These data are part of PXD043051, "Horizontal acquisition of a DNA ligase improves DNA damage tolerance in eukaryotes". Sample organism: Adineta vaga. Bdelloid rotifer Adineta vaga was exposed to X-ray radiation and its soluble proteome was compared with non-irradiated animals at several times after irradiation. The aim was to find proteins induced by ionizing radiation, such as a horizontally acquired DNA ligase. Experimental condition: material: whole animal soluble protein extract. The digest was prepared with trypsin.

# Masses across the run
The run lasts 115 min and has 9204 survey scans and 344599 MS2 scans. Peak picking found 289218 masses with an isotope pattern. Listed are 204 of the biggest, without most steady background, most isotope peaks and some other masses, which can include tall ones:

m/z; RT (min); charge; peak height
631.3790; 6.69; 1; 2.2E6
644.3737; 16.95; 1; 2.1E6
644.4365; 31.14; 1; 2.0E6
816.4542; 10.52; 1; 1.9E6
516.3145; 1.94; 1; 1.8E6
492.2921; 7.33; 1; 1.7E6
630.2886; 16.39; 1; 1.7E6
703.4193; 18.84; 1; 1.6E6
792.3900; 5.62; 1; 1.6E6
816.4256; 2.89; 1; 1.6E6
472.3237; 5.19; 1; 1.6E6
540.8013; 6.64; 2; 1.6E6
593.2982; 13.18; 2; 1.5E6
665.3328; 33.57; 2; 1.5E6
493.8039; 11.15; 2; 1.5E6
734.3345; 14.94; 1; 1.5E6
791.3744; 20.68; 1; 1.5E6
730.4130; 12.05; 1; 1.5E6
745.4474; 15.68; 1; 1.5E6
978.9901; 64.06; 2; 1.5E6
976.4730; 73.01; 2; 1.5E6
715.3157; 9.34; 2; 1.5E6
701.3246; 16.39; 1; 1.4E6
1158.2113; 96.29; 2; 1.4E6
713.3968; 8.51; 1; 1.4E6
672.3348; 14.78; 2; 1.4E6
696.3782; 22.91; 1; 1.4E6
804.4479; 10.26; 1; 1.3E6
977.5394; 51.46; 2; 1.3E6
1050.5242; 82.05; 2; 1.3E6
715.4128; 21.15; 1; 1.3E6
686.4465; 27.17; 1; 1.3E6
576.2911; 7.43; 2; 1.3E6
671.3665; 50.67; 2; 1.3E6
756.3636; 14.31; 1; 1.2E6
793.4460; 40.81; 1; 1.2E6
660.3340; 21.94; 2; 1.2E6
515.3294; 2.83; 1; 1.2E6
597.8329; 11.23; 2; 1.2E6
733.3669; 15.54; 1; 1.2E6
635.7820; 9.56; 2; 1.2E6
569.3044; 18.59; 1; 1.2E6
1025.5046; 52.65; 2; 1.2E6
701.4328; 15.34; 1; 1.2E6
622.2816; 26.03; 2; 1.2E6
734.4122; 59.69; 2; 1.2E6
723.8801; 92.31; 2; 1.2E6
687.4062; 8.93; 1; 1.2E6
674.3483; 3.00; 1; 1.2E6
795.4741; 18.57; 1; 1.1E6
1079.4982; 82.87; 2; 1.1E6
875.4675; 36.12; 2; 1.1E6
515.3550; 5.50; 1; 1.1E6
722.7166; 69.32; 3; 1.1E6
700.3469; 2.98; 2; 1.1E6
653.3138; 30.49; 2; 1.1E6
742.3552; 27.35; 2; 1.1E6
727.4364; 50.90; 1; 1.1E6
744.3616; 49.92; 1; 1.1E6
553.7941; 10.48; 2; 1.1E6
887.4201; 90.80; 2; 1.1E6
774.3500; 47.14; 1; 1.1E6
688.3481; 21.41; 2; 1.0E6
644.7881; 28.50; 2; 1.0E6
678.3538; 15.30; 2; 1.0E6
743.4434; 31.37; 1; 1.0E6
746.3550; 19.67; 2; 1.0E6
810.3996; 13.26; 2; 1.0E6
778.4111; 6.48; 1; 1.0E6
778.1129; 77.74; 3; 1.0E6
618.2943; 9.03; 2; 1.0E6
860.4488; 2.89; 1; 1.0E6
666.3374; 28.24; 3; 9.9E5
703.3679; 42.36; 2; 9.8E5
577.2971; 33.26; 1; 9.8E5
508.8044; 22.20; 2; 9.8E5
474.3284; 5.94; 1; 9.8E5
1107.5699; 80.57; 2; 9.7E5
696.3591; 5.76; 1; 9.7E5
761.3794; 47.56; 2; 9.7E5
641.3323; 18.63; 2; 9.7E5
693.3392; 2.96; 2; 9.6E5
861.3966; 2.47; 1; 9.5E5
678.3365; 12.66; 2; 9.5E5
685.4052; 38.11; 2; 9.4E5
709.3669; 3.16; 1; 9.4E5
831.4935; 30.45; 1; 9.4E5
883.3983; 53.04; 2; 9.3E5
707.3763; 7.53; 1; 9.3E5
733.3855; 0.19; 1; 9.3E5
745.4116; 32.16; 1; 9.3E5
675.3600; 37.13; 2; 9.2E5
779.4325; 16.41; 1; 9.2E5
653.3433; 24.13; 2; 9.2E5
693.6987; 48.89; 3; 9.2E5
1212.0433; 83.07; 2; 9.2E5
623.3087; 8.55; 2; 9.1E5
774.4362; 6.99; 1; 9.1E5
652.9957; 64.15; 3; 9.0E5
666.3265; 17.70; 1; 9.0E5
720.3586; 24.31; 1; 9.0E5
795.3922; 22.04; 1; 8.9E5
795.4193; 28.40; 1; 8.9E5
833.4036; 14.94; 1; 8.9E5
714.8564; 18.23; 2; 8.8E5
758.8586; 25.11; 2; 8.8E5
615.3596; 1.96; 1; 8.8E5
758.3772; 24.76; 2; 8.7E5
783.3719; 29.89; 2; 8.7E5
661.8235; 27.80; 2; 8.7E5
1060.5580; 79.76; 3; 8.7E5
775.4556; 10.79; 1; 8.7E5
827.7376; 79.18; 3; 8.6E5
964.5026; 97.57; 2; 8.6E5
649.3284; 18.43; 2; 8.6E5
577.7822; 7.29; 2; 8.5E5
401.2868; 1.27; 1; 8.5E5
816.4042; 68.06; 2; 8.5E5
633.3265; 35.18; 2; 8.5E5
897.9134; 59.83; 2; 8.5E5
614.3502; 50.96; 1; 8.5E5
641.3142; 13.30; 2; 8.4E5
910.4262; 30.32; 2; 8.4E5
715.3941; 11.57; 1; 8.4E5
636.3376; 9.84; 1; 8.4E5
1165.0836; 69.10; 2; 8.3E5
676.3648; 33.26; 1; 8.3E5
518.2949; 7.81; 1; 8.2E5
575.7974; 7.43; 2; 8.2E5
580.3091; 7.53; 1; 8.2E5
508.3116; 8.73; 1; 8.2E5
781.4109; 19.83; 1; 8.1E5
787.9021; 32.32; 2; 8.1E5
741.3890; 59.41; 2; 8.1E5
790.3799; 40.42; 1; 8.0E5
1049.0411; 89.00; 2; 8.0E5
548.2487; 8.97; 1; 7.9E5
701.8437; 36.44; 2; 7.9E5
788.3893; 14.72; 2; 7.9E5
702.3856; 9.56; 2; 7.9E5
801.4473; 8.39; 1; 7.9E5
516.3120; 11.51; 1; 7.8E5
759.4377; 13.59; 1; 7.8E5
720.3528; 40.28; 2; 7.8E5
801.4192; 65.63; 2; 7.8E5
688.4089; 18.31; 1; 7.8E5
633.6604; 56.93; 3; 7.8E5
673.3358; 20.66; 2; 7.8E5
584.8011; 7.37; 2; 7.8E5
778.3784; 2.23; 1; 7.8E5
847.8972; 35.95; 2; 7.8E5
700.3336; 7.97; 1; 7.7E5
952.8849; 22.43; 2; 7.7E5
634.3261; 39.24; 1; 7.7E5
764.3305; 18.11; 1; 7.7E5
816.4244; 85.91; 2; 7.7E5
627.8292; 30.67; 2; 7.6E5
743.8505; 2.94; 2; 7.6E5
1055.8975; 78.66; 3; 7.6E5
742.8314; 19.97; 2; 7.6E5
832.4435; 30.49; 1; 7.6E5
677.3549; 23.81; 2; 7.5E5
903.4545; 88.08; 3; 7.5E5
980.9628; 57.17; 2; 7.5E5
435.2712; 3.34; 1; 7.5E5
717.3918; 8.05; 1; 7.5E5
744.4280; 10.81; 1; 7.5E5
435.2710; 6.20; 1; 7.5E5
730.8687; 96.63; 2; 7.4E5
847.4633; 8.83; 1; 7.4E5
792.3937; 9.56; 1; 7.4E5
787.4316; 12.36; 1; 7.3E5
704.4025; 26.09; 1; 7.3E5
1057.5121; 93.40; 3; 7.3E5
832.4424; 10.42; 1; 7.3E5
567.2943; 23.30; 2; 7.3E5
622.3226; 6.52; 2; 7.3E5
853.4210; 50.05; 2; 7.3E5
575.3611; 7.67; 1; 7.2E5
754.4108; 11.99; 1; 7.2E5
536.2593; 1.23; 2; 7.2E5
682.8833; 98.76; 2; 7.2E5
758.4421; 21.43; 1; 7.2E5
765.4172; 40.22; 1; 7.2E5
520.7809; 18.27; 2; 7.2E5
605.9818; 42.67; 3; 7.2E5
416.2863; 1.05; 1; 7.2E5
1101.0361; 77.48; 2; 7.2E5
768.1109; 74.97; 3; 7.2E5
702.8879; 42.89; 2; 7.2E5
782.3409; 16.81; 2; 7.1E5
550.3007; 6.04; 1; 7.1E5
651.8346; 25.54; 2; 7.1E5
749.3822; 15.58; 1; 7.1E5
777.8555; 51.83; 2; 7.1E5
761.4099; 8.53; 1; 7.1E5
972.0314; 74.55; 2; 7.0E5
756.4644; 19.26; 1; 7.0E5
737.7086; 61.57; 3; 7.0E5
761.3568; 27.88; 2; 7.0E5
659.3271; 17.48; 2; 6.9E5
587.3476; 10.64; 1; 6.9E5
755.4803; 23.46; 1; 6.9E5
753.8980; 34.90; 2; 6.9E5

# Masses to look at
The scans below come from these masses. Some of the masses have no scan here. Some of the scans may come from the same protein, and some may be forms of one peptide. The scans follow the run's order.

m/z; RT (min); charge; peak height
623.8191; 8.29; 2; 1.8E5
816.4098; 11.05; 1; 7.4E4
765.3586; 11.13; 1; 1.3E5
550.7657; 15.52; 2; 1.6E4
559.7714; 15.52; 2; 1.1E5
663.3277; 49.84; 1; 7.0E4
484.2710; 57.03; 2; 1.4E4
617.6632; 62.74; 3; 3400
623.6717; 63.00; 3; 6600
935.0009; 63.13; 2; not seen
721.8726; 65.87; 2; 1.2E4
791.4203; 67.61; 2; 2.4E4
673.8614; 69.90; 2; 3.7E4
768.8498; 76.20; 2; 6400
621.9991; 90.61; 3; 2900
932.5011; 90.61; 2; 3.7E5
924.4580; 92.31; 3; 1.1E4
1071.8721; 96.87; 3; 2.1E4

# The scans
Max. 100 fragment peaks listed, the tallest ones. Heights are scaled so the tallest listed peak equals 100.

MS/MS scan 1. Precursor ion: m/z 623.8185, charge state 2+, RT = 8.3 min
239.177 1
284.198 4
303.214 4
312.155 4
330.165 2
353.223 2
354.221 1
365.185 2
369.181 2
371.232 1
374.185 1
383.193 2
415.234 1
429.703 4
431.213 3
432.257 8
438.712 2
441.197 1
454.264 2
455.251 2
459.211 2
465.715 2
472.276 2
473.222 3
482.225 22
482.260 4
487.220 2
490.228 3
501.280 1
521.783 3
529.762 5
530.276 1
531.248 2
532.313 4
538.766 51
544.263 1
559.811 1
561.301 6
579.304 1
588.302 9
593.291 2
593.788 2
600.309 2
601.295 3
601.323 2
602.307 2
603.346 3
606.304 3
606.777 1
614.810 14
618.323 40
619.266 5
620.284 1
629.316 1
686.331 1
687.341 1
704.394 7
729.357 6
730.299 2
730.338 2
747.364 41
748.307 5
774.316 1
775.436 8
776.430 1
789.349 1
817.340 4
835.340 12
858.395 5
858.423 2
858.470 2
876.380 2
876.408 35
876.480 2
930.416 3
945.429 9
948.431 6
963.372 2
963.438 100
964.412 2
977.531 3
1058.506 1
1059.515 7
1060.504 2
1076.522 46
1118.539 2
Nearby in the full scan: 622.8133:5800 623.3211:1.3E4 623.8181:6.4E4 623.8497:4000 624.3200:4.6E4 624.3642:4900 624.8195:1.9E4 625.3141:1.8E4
Likeliest peptide: AVLSEEGEERK
Estimated confidence: near certain, 99%
Also possible: none
Protein: Alpha-2-macroglobulin domain-containing protein (EDS130_LOCUS19151, A0A814MZ83, Adineta ricciae)
Fragment ions:
  303.21 y2
  432.26 y3
  561.30 y4
  618.32 y5
  747.36 y6
  374.19 y6++
  876.41 y7
  438.71 y7++
  963.44 y8
  482.23 y8++
  1076.52 y9
  538.77 y9++
  588.30 y10++
  284.20 b3
  371.23 b4
  629.32 b6
  686.33 b7
  415.23 y3-NH3
  600.31 y5-H2O
  601.30 y5-NH3
  729.36 y6-H2O
  730.34 y6-NH3
  365.19 y6-H2O++
  858.40 y7-H2O
  429.70 y7-H2O++
  945.43 y8-H2O
  473.22 y8-H2O++
  1058.51 y9-H2O
  529.76 y9-H2O++
  579.30 y10-H2O++
  353.22 b4-H2O
  482.26 b5-H2O
  601.32 a6
  614.81 precursor-H2O++
  312.16 internal-LSE-H2O
  330.17 internal-LSE
  459.21 internal-LSEE

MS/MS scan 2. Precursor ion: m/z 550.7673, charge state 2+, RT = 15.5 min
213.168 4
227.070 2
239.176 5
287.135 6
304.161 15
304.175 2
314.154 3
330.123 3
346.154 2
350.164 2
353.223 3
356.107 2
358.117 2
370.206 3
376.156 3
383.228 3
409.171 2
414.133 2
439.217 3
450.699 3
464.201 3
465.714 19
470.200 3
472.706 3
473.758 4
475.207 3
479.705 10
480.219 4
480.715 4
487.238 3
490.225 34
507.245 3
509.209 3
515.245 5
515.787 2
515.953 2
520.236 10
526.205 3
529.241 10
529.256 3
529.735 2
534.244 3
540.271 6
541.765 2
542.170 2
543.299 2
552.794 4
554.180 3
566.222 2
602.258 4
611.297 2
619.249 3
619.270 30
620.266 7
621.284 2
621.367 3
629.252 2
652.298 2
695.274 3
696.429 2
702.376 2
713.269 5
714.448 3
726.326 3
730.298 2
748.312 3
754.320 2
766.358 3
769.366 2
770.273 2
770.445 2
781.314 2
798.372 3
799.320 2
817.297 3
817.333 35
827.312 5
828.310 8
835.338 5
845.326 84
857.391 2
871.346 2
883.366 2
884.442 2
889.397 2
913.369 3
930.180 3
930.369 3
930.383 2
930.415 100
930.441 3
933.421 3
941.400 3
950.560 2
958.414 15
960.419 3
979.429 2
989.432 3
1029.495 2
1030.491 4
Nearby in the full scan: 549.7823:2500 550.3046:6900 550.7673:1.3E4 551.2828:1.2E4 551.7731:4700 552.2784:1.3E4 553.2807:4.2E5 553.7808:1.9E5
Against scan 1, the neutral mass is about 146.10 Da lighter. Shifted by that mass, divided by the ion's charge: that scan's y8 to 817.33 (y7 here), y8++ to 409.17 (y7++ here), y9 to 930.42 (y8 here), y9++ to 465.71 (y8++ here), y10++ to 515.25 (y9++ here).
Likeliest peptide: AVLS(-h2o)EEGEER
Estimated confidence: likely, 80%
Also possible: AVLSE(-h2o)EGEER, long shot, 10%
Protein: Alpha-2-macroglobulin domain-containing protein (EDS130_LOCUS19151, A0A814MZ83, Adineta ricciae)
Fragment ions, taking the likeliest candidate:
  304.16 y2
  490.23 y4
  619.27 y5
  748.31 y6
  817.33 y7
  409.17 y7++
  930.42 y8
  465.71 y8++
  1029.50 y9
  515.25 y9++
  353.22 b4
  611.30 b6
  287.14 y2-NH3
  730.30 y6-H2O
  799.32 y7-H2O
  541.77 precursor-H2O++

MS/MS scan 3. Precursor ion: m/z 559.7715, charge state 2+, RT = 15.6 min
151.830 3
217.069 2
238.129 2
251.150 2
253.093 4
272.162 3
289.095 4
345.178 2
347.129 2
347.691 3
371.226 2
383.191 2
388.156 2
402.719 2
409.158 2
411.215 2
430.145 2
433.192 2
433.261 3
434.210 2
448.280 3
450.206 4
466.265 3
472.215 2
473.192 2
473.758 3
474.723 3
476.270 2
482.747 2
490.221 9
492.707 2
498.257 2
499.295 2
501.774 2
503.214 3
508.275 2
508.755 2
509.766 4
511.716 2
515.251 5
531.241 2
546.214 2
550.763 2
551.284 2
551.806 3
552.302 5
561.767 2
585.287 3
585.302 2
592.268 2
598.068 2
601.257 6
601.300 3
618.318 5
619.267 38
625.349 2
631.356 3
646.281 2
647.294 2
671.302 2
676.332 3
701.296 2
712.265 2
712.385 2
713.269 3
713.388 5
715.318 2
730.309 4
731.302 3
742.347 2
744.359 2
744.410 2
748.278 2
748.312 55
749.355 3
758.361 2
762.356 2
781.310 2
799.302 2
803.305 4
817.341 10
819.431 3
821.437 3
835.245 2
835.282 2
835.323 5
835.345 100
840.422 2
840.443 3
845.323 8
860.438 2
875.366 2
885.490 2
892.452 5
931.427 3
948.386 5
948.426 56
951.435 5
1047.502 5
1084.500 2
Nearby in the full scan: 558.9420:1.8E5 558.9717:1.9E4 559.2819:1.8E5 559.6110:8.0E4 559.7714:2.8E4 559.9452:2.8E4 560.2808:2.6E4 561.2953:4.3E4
Compared with scan 1, the neutral mass is about 128.09 Da lighter. Recurring here: that scan's b4. Moved by the same mass: that scan's y5 to 490.22 (y4 here), y6 to 619.27 (y5 here), y7 to 748.31 (y6 here), y8 to 835.35 (y7 here), y9 to 948.43 (y8 here).
Likeliest peptide: AVLSEEGEER
Estimated confidence: near certain, 99%
Also possible: none
Protein: Alpha-2-macroglobulin domain-containing protein (EDS130_LOCUS19151, A0A814MZ83, Adineta ricciae)
Fragment ions:
  490.22 y4
  619.27 y5
  748.31 y6
  835.35 y7
  948.43 y8
  474.72 y8++
  1047.50 y9
  371.23 b4
  472.22 y4-H2O
  473.19 y4-NH3
  601.26 y5-H2O
  730.31 y6-H2O
  817.34 y7-H2O
  515.25 y9-H2O++
  550.76 precursor-H2O++

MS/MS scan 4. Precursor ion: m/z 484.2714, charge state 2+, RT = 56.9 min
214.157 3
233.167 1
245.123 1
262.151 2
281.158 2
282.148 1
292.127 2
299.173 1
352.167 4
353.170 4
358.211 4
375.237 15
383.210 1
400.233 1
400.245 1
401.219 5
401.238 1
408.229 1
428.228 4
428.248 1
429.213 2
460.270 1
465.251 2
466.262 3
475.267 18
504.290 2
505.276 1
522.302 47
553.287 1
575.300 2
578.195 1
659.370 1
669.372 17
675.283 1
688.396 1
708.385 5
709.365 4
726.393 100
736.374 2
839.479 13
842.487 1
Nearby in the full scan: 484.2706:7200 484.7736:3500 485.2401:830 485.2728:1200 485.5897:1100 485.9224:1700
Likeliest peptide: QIGFFLSR
Estimated confidence: likely, 80%
Also possible: QLGFFLSR, long shot, 20%
Protein: Alpha-2-macroglobulin domain-containing protein (EDS130_LOCUS19151, A0A814MZ83, Adineta ricciae)
Fragment ions, taking the likeliest candidate:
  262.15 y2
  375.24 y3
  522.30 y4
  669.37 y5
  726.39 y6
  839.48 y7
  299.17 b3
  245.12 y2-NH3
  358.21 y3-NH3
  504.29 y4-H2O
  505.28 y4-NH3
  708.39 y6-H2O
  709.37 y6-NH3
  281.16 b3-H2O
  282.15 b3-NH3
  428.23 b4-H2O
  429.21 b4-NH3
  575.30 b5-H2O
  214.16 a2
  475.27 precursor-H2O++
  352.17 internal-GFF
  408.23 internal-FFL
  465.25 internal-IGFF

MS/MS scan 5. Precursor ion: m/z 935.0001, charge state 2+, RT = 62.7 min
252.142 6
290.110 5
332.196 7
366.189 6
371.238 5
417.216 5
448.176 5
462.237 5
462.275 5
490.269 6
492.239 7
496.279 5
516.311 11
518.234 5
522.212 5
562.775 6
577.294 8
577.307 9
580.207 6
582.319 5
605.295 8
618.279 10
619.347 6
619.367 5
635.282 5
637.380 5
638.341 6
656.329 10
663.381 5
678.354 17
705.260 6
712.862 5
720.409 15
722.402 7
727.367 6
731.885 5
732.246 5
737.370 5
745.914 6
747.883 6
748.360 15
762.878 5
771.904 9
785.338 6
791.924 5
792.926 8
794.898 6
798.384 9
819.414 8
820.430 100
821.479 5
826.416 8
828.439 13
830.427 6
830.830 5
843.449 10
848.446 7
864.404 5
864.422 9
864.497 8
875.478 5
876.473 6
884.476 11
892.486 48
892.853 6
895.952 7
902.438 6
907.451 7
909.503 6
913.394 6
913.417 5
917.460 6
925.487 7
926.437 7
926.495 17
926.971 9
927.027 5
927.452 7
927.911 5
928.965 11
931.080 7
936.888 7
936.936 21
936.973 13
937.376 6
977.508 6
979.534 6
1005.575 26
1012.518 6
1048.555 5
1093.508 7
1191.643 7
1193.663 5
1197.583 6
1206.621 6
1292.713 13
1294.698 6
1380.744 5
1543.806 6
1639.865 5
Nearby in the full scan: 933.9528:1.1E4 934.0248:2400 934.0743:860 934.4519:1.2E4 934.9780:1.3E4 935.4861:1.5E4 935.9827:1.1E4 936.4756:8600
Likeliest peptide: TKPYSTWIATGFALNAK
Estimated confidence: likely, 80%
Also possible: TKPYSTWLATGFALNAK, long shot, 20%
Protein: Alpha-2-macroglobulin domain-containing protein (EDS130_LOCUS19151, A0A814MZ83, Adineta ricciae)
Fragment ions, taking the likeliest candidate:
  332.20 y3
  516.31 y5
  663.38 y6
  720.41 y7
  892.49 y9
  1005.58 y10
  1191.64 y11
  1292.71 y12
  771.90 y14++
  1639.87 y15
  820.43 y15++
  884.48 y16++
  490.27 b4
  577.29 b5
  678.35 b6
  864.42 b7
  977.51 b8
  1048.56 b9
  1206.62 b11
  712.86 b13++
  826.42 b15++
  875.48 y9-NH3
  638.34 y12-NH3++
  462.28 a4
  926.50 precursor-NH3++
  635.28 internal-PYSTW

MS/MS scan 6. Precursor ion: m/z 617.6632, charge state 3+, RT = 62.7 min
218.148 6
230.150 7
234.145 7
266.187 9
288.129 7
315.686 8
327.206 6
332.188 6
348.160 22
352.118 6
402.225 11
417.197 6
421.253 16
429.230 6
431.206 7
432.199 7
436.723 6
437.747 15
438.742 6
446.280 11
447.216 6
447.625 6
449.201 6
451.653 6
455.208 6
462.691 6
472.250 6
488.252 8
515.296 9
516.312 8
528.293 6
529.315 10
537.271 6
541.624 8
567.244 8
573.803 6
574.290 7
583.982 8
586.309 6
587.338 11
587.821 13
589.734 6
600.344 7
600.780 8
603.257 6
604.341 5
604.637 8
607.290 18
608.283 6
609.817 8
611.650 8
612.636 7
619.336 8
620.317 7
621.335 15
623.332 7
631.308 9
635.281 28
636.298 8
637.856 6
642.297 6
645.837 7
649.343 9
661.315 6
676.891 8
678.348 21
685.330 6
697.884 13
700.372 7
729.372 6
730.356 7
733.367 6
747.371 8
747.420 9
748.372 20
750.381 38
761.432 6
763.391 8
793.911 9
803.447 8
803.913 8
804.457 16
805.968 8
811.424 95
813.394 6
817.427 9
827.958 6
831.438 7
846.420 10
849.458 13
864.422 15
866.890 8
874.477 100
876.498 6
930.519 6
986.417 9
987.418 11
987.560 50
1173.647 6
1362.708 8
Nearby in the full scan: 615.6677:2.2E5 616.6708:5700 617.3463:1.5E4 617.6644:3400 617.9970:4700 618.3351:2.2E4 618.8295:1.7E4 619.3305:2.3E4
Likeliest peptide: TKPYSTWIAT(-h2o)GFALNAK
Estimated confidence: likely, 80%
Also possible: TKPYSTWLAT(-h2o)GFALNAK, long shot, 5%
Protein: Alpha-2-macroglobulin domain-containing protein (EDS130_LOCUS19151, A0A814MZ83, Adineta ricciae)
Fragment ions, taking the likeliest candidate:
  218.15 y2
  332.19 y3
  516.31 y5
  803.45 y8
  402.23 y8++
  874.48 y9
  437.75 y9++
  987.56 y10
  1173.65 y11
  637.86 y12++
  811.42 y15++
  583.98 y16+++
  230.15 b2
  327.21 b3
  678.35 b6
  864.42 b7
  817.43 b15++
  429.23 y9-NH3++
  472.25 b4-H2O
  661.32 b6-NH3
  846.42 b7-H2O
  611.65 precursor-H2O+++
  449.20 internal-PYST
  488.25 internal-STWI
  635.28 internal-PYSTW
  748.37 internal-PYSTWI

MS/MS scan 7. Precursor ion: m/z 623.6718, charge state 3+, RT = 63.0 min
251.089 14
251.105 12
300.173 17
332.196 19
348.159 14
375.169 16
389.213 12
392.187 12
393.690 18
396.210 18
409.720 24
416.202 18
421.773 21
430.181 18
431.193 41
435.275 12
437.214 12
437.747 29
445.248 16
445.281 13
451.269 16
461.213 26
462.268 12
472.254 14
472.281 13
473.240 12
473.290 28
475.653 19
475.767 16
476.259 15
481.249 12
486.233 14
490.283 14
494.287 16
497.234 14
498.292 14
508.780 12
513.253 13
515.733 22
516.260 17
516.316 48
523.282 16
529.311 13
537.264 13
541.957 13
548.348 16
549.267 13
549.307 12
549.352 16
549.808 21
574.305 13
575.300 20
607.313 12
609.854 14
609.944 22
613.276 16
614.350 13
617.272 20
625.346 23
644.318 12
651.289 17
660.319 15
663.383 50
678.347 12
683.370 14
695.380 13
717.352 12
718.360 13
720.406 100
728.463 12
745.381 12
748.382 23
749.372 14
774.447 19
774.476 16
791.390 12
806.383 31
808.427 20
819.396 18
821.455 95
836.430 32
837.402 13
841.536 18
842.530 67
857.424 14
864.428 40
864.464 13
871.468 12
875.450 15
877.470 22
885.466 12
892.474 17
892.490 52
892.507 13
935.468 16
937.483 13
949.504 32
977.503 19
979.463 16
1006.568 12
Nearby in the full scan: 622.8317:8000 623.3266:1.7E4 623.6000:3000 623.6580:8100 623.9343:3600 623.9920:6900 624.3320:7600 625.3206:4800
Likeliest peptide: TKPYSTWIATGFALNAK
Estimated confidence: likely, 80%
Also possible: TKPYSTWLATGFALNAK, long shot, 20%
Protein: Alpha-2-macroglobulin domain-containing protein (EDS130_LOCUS19151, A0A814MZ83, Adineta ricciae)
Fragment ions, taking the likeliest candidate:
  332.20 y3
  445.28 y4
  516.32 y5
  663.38 y6
  720.41 y7
  821.46 y8
  892.49 y9
  678.35 b6
  864.43 b7
  977.50 b8
  575.30 b10++
  437.75 y9-H2O++
  494.29 y10-H2O++
  472.25 b4-H2O
  473.24 b4-NH3
  516.26 b9-NH3++
  836.43 a7
  348.16 internal-PYS
  375.17 internal-STW

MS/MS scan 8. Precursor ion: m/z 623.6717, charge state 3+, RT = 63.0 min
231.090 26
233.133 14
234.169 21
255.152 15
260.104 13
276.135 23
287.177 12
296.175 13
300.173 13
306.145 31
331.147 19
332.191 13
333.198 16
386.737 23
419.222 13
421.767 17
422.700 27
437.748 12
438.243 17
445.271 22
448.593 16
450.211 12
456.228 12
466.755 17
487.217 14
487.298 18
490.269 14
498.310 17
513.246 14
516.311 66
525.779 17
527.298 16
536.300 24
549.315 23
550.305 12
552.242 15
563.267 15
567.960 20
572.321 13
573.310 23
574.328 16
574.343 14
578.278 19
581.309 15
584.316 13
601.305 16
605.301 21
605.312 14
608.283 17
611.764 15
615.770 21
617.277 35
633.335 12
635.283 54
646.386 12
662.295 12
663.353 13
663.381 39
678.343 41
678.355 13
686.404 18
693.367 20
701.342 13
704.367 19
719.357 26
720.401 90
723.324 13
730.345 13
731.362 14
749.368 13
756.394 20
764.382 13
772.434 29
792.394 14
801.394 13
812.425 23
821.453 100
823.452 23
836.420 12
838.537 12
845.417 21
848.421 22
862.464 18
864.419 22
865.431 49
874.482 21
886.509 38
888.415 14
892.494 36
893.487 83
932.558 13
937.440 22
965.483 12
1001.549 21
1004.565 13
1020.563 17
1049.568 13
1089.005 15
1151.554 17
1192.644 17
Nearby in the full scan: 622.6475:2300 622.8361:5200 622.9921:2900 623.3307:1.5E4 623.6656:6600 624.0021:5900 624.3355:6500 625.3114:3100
Likeliest peptide: TKPYSTWIATGFALNAK
Estimated confidence: likely, 80%
Also possible: TKPYSTWLATGFALNAK, long shot, 20%
Protein: Alpha-2-macroglobulin domain-containing protein (EDS130_LOCUS19151, A0A814MZ83, Adineta ricciae)
Fragment ions, taking the likeliest candidate:
  332.19 y3
  445.27 y4
  516.31 y5
  663.38 y6
  720.40 y7
  821.45 y8
  892.49 y9
  490.27 b4
  678.34 b6
  864.42 b7
  874.48 y9-H2O
  437.75 y9-H2O++
  276.14 internal-GFA
  306.15 internal-TGF
  635.28 internal-PYSTW

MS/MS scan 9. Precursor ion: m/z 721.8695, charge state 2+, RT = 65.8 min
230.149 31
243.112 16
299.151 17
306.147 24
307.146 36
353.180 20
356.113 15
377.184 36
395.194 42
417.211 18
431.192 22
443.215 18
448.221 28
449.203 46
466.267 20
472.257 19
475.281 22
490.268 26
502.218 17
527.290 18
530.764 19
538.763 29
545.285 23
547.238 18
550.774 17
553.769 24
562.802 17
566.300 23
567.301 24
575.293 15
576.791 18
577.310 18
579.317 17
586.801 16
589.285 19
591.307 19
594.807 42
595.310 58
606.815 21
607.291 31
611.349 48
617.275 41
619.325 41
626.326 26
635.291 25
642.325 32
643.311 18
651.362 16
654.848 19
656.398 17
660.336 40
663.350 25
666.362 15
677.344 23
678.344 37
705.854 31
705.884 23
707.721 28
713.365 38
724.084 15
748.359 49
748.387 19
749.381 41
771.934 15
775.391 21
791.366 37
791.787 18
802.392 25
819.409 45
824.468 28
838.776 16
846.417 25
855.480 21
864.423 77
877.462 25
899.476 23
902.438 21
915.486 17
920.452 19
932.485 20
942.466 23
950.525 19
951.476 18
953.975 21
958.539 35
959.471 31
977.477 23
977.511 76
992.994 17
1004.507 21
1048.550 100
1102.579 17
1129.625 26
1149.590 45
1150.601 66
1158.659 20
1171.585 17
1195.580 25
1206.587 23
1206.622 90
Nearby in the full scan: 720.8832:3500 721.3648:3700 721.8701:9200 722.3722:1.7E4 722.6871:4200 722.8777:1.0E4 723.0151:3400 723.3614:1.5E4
Likeliest peptide: TKPYSTWIATGFA
Estimated confidence: very likely, 90%
Also possible: TKPYSTWLATGFA, long shot, 5%
Protein: Alpha-2-macroglobulin domain-containing protein (EDS130_LOCUS19151, A0A814MZ83, Adineta ricciae)
Fragment ions, taking the likeliest candidate:
  395.19 y4
  579.32 y6
  230.15 b2
  490.27 b4
  577.31 b5
  678.34 b6
  864.42 b7
  977.51 b8
  1048.55 b9
  1149.59 b10
  575.29 b10++
  1206.62 b11
  677.34 b12++
  377.18 y4-H2O
  448.22 y5-H2O
  1195.58 y11-H2O
  472.26 b4-H2O
  660.34 b6-H2O
  846.42 b7-H2O
  566.30 b10-H2O++
  594.81 b11-H2O++
  713.37 precursor-NH3++
  306.15 internal-TGF
  449.20 internal-PYST
  595.31 b11-H2O++ M+1

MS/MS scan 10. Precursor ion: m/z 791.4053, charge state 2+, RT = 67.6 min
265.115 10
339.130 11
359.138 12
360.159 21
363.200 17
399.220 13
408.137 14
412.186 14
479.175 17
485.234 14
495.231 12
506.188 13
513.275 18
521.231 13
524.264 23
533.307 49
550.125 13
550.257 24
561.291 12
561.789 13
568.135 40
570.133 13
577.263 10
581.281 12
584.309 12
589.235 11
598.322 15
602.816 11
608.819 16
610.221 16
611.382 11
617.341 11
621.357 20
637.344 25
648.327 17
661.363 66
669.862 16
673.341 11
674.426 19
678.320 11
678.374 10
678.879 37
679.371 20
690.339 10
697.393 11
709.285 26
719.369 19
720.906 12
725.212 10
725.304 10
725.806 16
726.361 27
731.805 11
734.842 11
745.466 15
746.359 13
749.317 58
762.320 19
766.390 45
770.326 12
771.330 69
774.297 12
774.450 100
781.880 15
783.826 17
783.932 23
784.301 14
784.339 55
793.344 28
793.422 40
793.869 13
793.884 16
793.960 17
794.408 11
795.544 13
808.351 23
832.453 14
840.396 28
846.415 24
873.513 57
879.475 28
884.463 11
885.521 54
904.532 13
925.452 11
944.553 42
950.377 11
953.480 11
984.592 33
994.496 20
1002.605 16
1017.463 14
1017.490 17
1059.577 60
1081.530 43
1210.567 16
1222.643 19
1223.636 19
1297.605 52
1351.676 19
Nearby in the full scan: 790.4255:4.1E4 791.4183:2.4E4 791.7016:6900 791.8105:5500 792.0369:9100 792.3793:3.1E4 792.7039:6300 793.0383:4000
Likeliest peptide: VMEYDAVIQGLSTR
Estimated confidence: near certain, 99%
Also possible: none
Protein: Alpha-2-macroglobulin domain-containing protein (EDS130_LOCUS19151, A0A814MZ83, Adineta ricciae)
Fragment ions:
  363.20 y3
  533.31 y5
  661.36 y6
  774.45 y7
  873.51 y8
  944.55 y9
  1059.58 y10
  1222.64 y11
  1351.68 y12
  360.16 b3
  709.29 b6
  808.35 b7
  602.82 y11-H2O++
  408.14 internal-EYD
  479.18 internal-EYDA
  1223.64 y11 M+1

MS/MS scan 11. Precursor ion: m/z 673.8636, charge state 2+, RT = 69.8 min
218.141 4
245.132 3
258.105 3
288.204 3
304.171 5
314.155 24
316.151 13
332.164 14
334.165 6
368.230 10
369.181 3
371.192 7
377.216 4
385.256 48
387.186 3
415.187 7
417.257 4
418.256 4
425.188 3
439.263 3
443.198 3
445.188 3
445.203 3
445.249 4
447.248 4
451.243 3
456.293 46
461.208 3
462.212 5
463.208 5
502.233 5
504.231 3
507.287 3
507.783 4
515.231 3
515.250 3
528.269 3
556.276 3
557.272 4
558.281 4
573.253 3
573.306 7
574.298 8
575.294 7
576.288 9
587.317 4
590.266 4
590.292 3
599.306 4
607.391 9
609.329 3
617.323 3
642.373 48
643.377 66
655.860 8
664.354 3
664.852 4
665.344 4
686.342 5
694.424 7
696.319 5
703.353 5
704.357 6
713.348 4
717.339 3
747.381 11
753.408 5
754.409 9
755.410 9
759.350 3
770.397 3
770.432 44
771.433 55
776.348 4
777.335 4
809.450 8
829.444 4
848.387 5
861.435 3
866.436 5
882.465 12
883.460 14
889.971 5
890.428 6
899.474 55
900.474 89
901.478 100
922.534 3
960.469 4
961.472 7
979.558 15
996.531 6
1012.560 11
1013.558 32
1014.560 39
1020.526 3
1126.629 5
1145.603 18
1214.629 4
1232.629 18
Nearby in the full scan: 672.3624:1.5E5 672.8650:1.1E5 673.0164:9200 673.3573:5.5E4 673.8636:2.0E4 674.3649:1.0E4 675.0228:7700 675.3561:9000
Likeliest peptide: LSFIDQWAPIR isolated at M+1
Estimated confidence: very likely, 90%
Also possible: none
Protein: Alpha-2-macroglobulin domain-containing protein (EDS130_LOCUS19151, A0A814MZ83, Adineta ricciae)
Fragment ions:
  288.20 y2
  385.26 y3
  456.29 y4
  642.37 y5
  770.43 y6
  1145.60 y9
  573.31 y9++
  1232.63 y10
  704.36 b6
  890.43 b7
  961.47 b8
  368.23 y3-NH3
  439.26 y4-NH3
  753.41 y6-NH3
  1214.63 y10-H2O
  686.34 b6-H2O
  664.35 precursor-H2O++
  664.85 precursor-NH3++
  643.38 y5 M+1
  754.41 y6-NH3 M+1
  771.43 y6 M+1

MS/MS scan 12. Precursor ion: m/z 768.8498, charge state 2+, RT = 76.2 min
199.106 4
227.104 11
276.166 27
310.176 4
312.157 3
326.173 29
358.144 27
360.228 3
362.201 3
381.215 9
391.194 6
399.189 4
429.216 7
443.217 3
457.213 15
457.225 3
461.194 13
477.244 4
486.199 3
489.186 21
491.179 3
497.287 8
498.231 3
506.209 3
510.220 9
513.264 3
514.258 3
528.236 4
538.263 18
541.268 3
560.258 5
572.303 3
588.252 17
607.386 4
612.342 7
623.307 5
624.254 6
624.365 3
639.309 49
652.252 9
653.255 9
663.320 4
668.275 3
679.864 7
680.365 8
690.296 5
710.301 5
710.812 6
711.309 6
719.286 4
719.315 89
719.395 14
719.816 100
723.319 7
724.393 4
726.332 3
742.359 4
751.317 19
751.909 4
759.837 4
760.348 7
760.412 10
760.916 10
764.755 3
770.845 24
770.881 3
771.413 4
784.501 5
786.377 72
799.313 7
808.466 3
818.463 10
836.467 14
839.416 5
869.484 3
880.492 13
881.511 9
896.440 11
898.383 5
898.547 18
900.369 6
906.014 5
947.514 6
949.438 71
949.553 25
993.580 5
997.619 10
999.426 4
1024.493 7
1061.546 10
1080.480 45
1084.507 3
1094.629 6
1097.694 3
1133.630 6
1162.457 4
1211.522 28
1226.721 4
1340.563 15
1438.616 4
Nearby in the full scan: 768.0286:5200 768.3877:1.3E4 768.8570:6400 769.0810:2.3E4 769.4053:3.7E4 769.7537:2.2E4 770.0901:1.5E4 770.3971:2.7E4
Likeliest peptide: VPEMMYFTFDTR
Estimated confidence: near certain, 99%
Also possible: none
Protein: Alpha-2-macroglobulin domain-containing protein (EDS130_LOCUS19151, A0A814MZ83, Adineta ricciae)
Fragment ions:
  276.17 y2
  391.19 y3
  538.26 y4
  639.31 y5
  786.38 y6
  949.44 y7
  1080.48 y8
  1211.52 y9
  1340.56 y10
  719.32 y11++
  326.17 b3
  457.21 b4
  588.25 b5
  751.32 b6
  898.38 b7
  999.43 b8
  710.30 y11-H2O++
  429.22 a4
  560.26 a5
  723.32 a6
  759.84 precursor-H2O++
  199.11 internal-PE-CO
  227.10 internal-PE
  358.14 internal-PEM
  489.19 internal-PEMM
  799.31 internal-PEMMYF
  719.82 y11++ M+1

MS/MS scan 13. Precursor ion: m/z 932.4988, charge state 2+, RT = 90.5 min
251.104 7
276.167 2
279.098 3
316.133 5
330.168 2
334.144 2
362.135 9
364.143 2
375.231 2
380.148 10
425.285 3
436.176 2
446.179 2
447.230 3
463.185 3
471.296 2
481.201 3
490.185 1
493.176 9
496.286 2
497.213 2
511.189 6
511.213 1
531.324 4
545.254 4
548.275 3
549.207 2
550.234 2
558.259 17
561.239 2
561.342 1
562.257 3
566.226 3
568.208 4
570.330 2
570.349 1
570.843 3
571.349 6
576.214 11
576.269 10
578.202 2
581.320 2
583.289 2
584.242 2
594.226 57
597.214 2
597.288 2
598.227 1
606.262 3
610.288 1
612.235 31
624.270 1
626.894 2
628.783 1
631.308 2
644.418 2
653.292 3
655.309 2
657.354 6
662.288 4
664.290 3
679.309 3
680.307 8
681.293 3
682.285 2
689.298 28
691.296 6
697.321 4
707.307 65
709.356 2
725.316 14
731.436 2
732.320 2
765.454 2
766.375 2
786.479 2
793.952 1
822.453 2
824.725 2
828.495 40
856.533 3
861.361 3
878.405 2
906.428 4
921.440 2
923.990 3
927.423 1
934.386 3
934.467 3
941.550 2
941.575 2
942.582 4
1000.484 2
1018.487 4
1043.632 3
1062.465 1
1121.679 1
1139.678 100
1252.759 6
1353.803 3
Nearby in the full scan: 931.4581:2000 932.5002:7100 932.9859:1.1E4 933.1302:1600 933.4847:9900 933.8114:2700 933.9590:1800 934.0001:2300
Likeliest peptide: DYTMTIPTLPALGSLTR(me)
Estimated confidence: toss-up, 40%
Also possible: none
Protein: Alpha-2-macroglobulin domain-containing protein (EDS130_LOCUS19151, A0A814MZ83, Adineta ricciae), if the peptide is right
Fragment ions:
  731.44 y7
  828.50 y8
  941.58 y9
  471.30 y9++
  1139.68 y11
  570.35 y11++
  1252.76 y12
  626.89 y12++
  1353.80 y13
  279.10 b2
  380.15 b3
  511.19 b4
  612.24 b5
  725.32 b6
  1121.68 y11-H2O
  561.34 y11-H2O++
  362.14 b3-H2O
  493.18 b4-H2O
  594.23 b5-H2O
  707.31 b6-H2O
  1018.49 b9-H2O
  251.10 a2
  584.24 a5
  697.32 a6
  923.99 precursor-NH3++
  316.13 internal-TMT-H2O
  334.14 internal-TMT
  447.23 internal-TMTI

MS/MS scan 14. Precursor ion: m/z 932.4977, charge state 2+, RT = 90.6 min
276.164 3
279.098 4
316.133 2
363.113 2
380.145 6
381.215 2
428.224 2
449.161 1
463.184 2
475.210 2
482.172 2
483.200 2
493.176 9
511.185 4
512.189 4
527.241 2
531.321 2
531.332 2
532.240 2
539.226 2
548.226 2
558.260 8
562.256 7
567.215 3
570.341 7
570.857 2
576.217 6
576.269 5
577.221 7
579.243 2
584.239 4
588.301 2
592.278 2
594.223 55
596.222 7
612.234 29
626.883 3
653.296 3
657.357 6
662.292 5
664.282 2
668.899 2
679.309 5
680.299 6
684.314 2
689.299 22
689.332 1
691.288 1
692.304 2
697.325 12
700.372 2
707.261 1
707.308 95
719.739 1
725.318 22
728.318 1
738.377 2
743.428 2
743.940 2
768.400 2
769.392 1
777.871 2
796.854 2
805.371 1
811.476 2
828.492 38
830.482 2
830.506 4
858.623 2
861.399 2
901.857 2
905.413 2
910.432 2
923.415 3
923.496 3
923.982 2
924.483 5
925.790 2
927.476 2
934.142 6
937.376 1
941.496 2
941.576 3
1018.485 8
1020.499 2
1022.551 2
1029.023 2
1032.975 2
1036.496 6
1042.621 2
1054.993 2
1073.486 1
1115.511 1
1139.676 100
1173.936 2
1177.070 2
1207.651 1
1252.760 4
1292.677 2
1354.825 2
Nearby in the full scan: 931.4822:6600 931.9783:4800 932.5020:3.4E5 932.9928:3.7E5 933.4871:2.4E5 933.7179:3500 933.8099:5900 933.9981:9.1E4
Likeliest peptide: DYTMTIPTLPALGSLTR(me)
Estimated confidence: toss-up, 60%
Also possible: none
Protein: Alpha-2-macroglobulin domain-containing protein (EDS130_LOCUS19151, A0A814MZ83, Adineta ricciae), if the peptide is right
Fragment ions:
  828.49 y8
  941.58 y9
  1042.62 y10
  1139.68 y11
  570.34 y11++
  1252.76 y12
  626.88 y12++
  279.10 b2
  380.15 b3
  511.19 b4
  612.23 b5
  725.32 b6
  923.42 b8
  1036.50 b9
  668.90 y13-NH3++
  493.18 b4-H2O
  594.22 b5-H2O
  707.31 b6-H2O
  905.41 b8-H2O
  1018.49 b9-H2O
  584.24 a5
  697.33 a6
  923.50 precursor-H2O++
  923.98 precursor-NH3++

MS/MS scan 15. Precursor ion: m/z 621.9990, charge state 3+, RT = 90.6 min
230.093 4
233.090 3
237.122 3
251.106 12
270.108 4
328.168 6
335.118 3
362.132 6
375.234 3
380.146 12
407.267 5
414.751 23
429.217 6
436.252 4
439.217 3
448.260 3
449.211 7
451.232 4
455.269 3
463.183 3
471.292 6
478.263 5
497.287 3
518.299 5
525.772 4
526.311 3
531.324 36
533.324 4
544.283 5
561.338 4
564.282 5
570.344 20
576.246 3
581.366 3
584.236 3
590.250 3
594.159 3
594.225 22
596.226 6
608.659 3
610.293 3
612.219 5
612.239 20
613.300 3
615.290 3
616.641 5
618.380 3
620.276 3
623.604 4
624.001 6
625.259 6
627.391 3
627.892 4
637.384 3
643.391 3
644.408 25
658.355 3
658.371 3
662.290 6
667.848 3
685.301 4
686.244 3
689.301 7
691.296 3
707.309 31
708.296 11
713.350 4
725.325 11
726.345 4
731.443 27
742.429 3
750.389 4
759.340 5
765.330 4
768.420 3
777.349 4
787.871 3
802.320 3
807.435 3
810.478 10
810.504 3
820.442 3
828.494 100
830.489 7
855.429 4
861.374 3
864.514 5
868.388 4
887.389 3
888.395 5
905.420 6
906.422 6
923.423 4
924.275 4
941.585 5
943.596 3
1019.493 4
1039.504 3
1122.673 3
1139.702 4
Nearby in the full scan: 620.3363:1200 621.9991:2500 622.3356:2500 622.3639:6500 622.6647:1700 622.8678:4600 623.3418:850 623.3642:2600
Likeliest peptide: DYTMTIPTLPALGSLTR(me)
Estimated confidence: long shot, 35%
Also possible: none
Protein: Alpha-2-macroglobulin domain-containing protein (EDS130_LOCUS19151, A0A814MZ83, Adineta ricciae), if the peptide is right
Fragment ions:
  731.44 y7
  828.49 y8
  414.75 y8++
  941.59 y9
  471.29 y9++
  570.34 y11++
  380.15 b3
  612.24 b5
  725.33 b6
  923.42 b8
  810.48 y8-H2O
  1122.67 y11-NH3
  561.34 y11-H2O++
  618.38 y12-NH3++
  362.13 b3-H2O
  594.23 b5-H2O
  707.31 b6-H2O
  905.42 b8-H2O
  251.11 a2
  584.24 a5
  906.42 b8-H2O M+1

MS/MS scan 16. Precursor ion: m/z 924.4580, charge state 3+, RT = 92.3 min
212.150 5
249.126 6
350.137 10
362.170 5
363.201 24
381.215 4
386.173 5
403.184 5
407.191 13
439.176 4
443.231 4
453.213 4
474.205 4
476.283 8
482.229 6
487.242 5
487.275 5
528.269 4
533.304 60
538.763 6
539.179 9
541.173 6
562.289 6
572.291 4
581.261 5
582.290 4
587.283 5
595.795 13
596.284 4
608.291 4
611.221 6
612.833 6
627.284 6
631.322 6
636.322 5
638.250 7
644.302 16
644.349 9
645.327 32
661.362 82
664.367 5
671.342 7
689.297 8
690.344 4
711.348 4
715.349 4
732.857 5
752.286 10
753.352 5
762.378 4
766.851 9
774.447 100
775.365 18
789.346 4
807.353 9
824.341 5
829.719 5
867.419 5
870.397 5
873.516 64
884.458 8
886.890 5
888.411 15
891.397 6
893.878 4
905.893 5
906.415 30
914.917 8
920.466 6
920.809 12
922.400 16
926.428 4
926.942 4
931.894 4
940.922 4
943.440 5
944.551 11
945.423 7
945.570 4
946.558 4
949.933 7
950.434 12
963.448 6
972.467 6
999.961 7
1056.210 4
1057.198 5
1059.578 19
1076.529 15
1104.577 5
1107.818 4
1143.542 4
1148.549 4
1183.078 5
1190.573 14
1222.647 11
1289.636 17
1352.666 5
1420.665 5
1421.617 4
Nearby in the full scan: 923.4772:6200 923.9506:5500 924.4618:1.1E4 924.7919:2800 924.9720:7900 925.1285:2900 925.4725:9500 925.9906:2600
Relative to scan 10, the neutral mass is about 1189.56 Da heavier. Shared peaks include scan 10's y3, y5, y6, y7, y8, y9, y10 and y11.
Likeliest peptide: FTGTPDSTVGLNVMEYDAVIQGLSTR
Estimated confidence: near certain, 99%
Also possible: none
Protein: Alpha-2-macroglobulin domain-containing protein (EDS130_LOCUS19151, A0A814MZ83, Adineta ricciae)
Fragment ions:
  363.20 y3
  476.28 y4
  533.30 y5
  661.36 y6
  774.45 y7
  873.52 y8
  944.55 y9
  1059.58 y10
  1222.65 y11
  1183.08 y22++
  249.13 b2
  407.19 b4
  807.35 b8
  906.42 b9
  963.45 b10
  1076.53 b11
  1190.57 b12
  1289.64 b13
  1420.67 b14
  732.86 y13-H2O++
  789.35 b8-H2O
  888.41 b9-H2O
  945.42 b10-H2O
  350.14 internal-YDA
  403.18 internal-DSTV
  474.21 internal-NVME
  539.18 internal-MEYD

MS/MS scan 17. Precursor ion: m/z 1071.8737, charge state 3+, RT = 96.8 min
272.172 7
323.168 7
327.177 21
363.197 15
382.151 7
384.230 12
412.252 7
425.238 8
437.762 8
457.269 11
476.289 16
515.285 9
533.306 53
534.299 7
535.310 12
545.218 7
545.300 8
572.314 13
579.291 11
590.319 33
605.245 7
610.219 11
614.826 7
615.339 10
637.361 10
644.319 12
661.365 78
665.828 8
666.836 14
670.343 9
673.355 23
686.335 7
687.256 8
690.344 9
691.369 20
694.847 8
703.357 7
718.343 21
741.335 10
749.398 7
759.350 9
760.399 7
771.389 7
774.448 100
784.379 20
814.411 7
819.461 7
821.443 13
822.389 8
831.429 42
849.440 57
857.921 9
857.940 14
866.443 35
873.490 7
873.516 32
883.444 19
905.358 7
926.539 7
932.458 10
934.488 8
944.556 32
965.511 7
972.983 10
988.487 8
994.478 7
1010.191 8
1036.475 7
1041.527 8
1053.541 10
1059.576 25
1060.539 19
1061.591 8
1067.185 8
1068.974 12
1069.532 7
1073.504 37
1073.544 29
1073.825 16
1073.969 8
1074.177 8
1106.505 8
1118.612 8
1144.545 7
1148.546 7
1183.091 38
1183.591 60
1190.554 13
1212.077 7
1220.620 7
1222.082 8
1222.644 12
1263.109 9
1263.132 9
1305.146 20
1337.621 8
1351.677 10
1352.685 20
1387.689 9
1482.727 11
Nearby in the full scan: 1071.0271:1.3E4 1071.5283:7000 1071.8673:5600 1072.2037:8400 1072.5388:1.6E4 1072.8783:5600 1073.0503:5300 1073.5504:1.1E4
Compared with scan 16, the neutral mass is about 442.25 Da heavier. Recurring here: scan 16's y5, y6, y7, y8, y9, y10, y11 and y22++. Moved by the same mass: that scan's b2 to 691.37 (b6 here), b4 to 849.44 (b8 here).
Likeliest peptide: IELSFTGTPDSTVGLNVMEYDAVIQGLSTR
Estimated confidence: near certain, 99%
Also possible: none
Protein: Alpha-2-macroglobulin domain-containing protein (EDS130_LOCUS19151, A0A814MZ83, Adineta ricciae)
Fragment ions:
  363.20 y3
  476.29 y4
  533.31 y5
  661.37 y6
  774.45 y7
  873.52 y8
  944.56 y9
  1059.58 y10
  1222.64 y11
  1351.68 y12
  1482.73 y13
  1183.09 y22++
  590.32 b5
  691.37 b6
  849.44 b8
  1148.55 b11
  926.54 y9-H2O
  425.24 b4-H2O
  572.31 b5-H2O
  673.36 b6-H2O
  831.43 b8-H2O
  1387.69 b14-H2O
  821.44 a8
  1183.59 y22++ M+1

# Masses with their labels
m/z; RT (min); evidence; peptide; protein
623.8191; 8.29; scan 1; AVLSEEGEERK; Alpha-2-macroglobulin domain-containing protein (A0A814MZ83)
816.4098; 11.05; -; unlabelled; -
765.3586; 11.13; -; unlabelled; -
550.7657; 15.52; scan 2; AVLS(-h2o)EEGEER (site uncertain); Alpha-2-macroglobulin domain-containing protein (A0A814MZ83)
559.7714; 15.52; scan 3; AVLSEEGEER; Alpha-2-macroglobulin domain-containing protein (A0A814MZ83)
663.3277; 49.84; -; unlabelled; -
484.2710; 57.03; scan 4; QIGFFLSR (I or L uncertain); Alpha-2-macroglobulin domain-containing protein (A0A814MZ83)
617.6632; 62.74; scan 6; TKPYSTWIAT(-h2o)GFALNAK (I or L uncertain); Alpha-2-macroglobulin domain-containing protein (A0A814MZ83)
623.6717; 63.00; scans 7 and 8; TKPYSTWIATGFALNAK (I or L uncertain); Alpha-2-macroglobulin domain-containing protein (A0A814MZ83)
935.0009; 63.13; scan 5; TKPYSTWIATGFALNAK (I or L uncertain); Alpha-2-macroglobulin domain-containing protein (A0A814MZ83)
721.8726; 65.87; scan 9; TKPYSTWIATGFA; Alpha-2-macroglobulin domain-containing protein (A0A814MZ83)
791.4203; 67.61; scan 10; VMEYDAVIQGLSTR; Alpha-2-macroglobulin domain-containing protein (A0A814MZ83)
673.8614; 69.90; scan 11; LSFIDQWAPIR isolated at M+1; Alpha-2-macroglobulin domain-containing protein (A0A814MZ83)
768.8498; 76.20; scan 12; VPEMMYFTFDTR; Alpha-2-macroglobulin domain-containing protein (A0A814MZ83)
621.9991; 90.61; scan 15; DYTMTIPTLPALGSLTR(me) (only a guess); Alpha-2-macroglobulin domain-containing protein (A0A814MZ83), if the peptide is right
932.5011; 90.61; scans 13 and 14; DYTMTIPTLPALGSLTR(me) (uncertain); Alpha-2-macroglobulin domain-containing protein (A0A814MZ83), if the peptide is right
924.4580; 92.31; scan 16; FTGTPDSTVGLNVMEYDAVIQGLSTR; Alpha-2-macroglobulin domain-containing protein (A0A814MZ83)
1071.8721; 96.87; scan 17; IELSFTGTPDSTVGLNVMEYDAVIQGLSTR; Alpha-2-macroglobulin domain-containing protein (A0A814MZ83)

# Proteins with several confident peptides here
- Scans 1, 2, 3, 4, 5, 6, 7, 8, 9, 10, 11, 12, 16 and 17: 10 peptides of Alpha-2-macroglobulin domain-containing protein (EDS130_LOCUS19151, A0A814MZ83, Adineta ricciae). These scans cover residues 665-694, 747-757, 1000-1016, 1656-1675 and 1703-1713 of its 1777 residues. Scans 13, 14 and 15 may belong here too.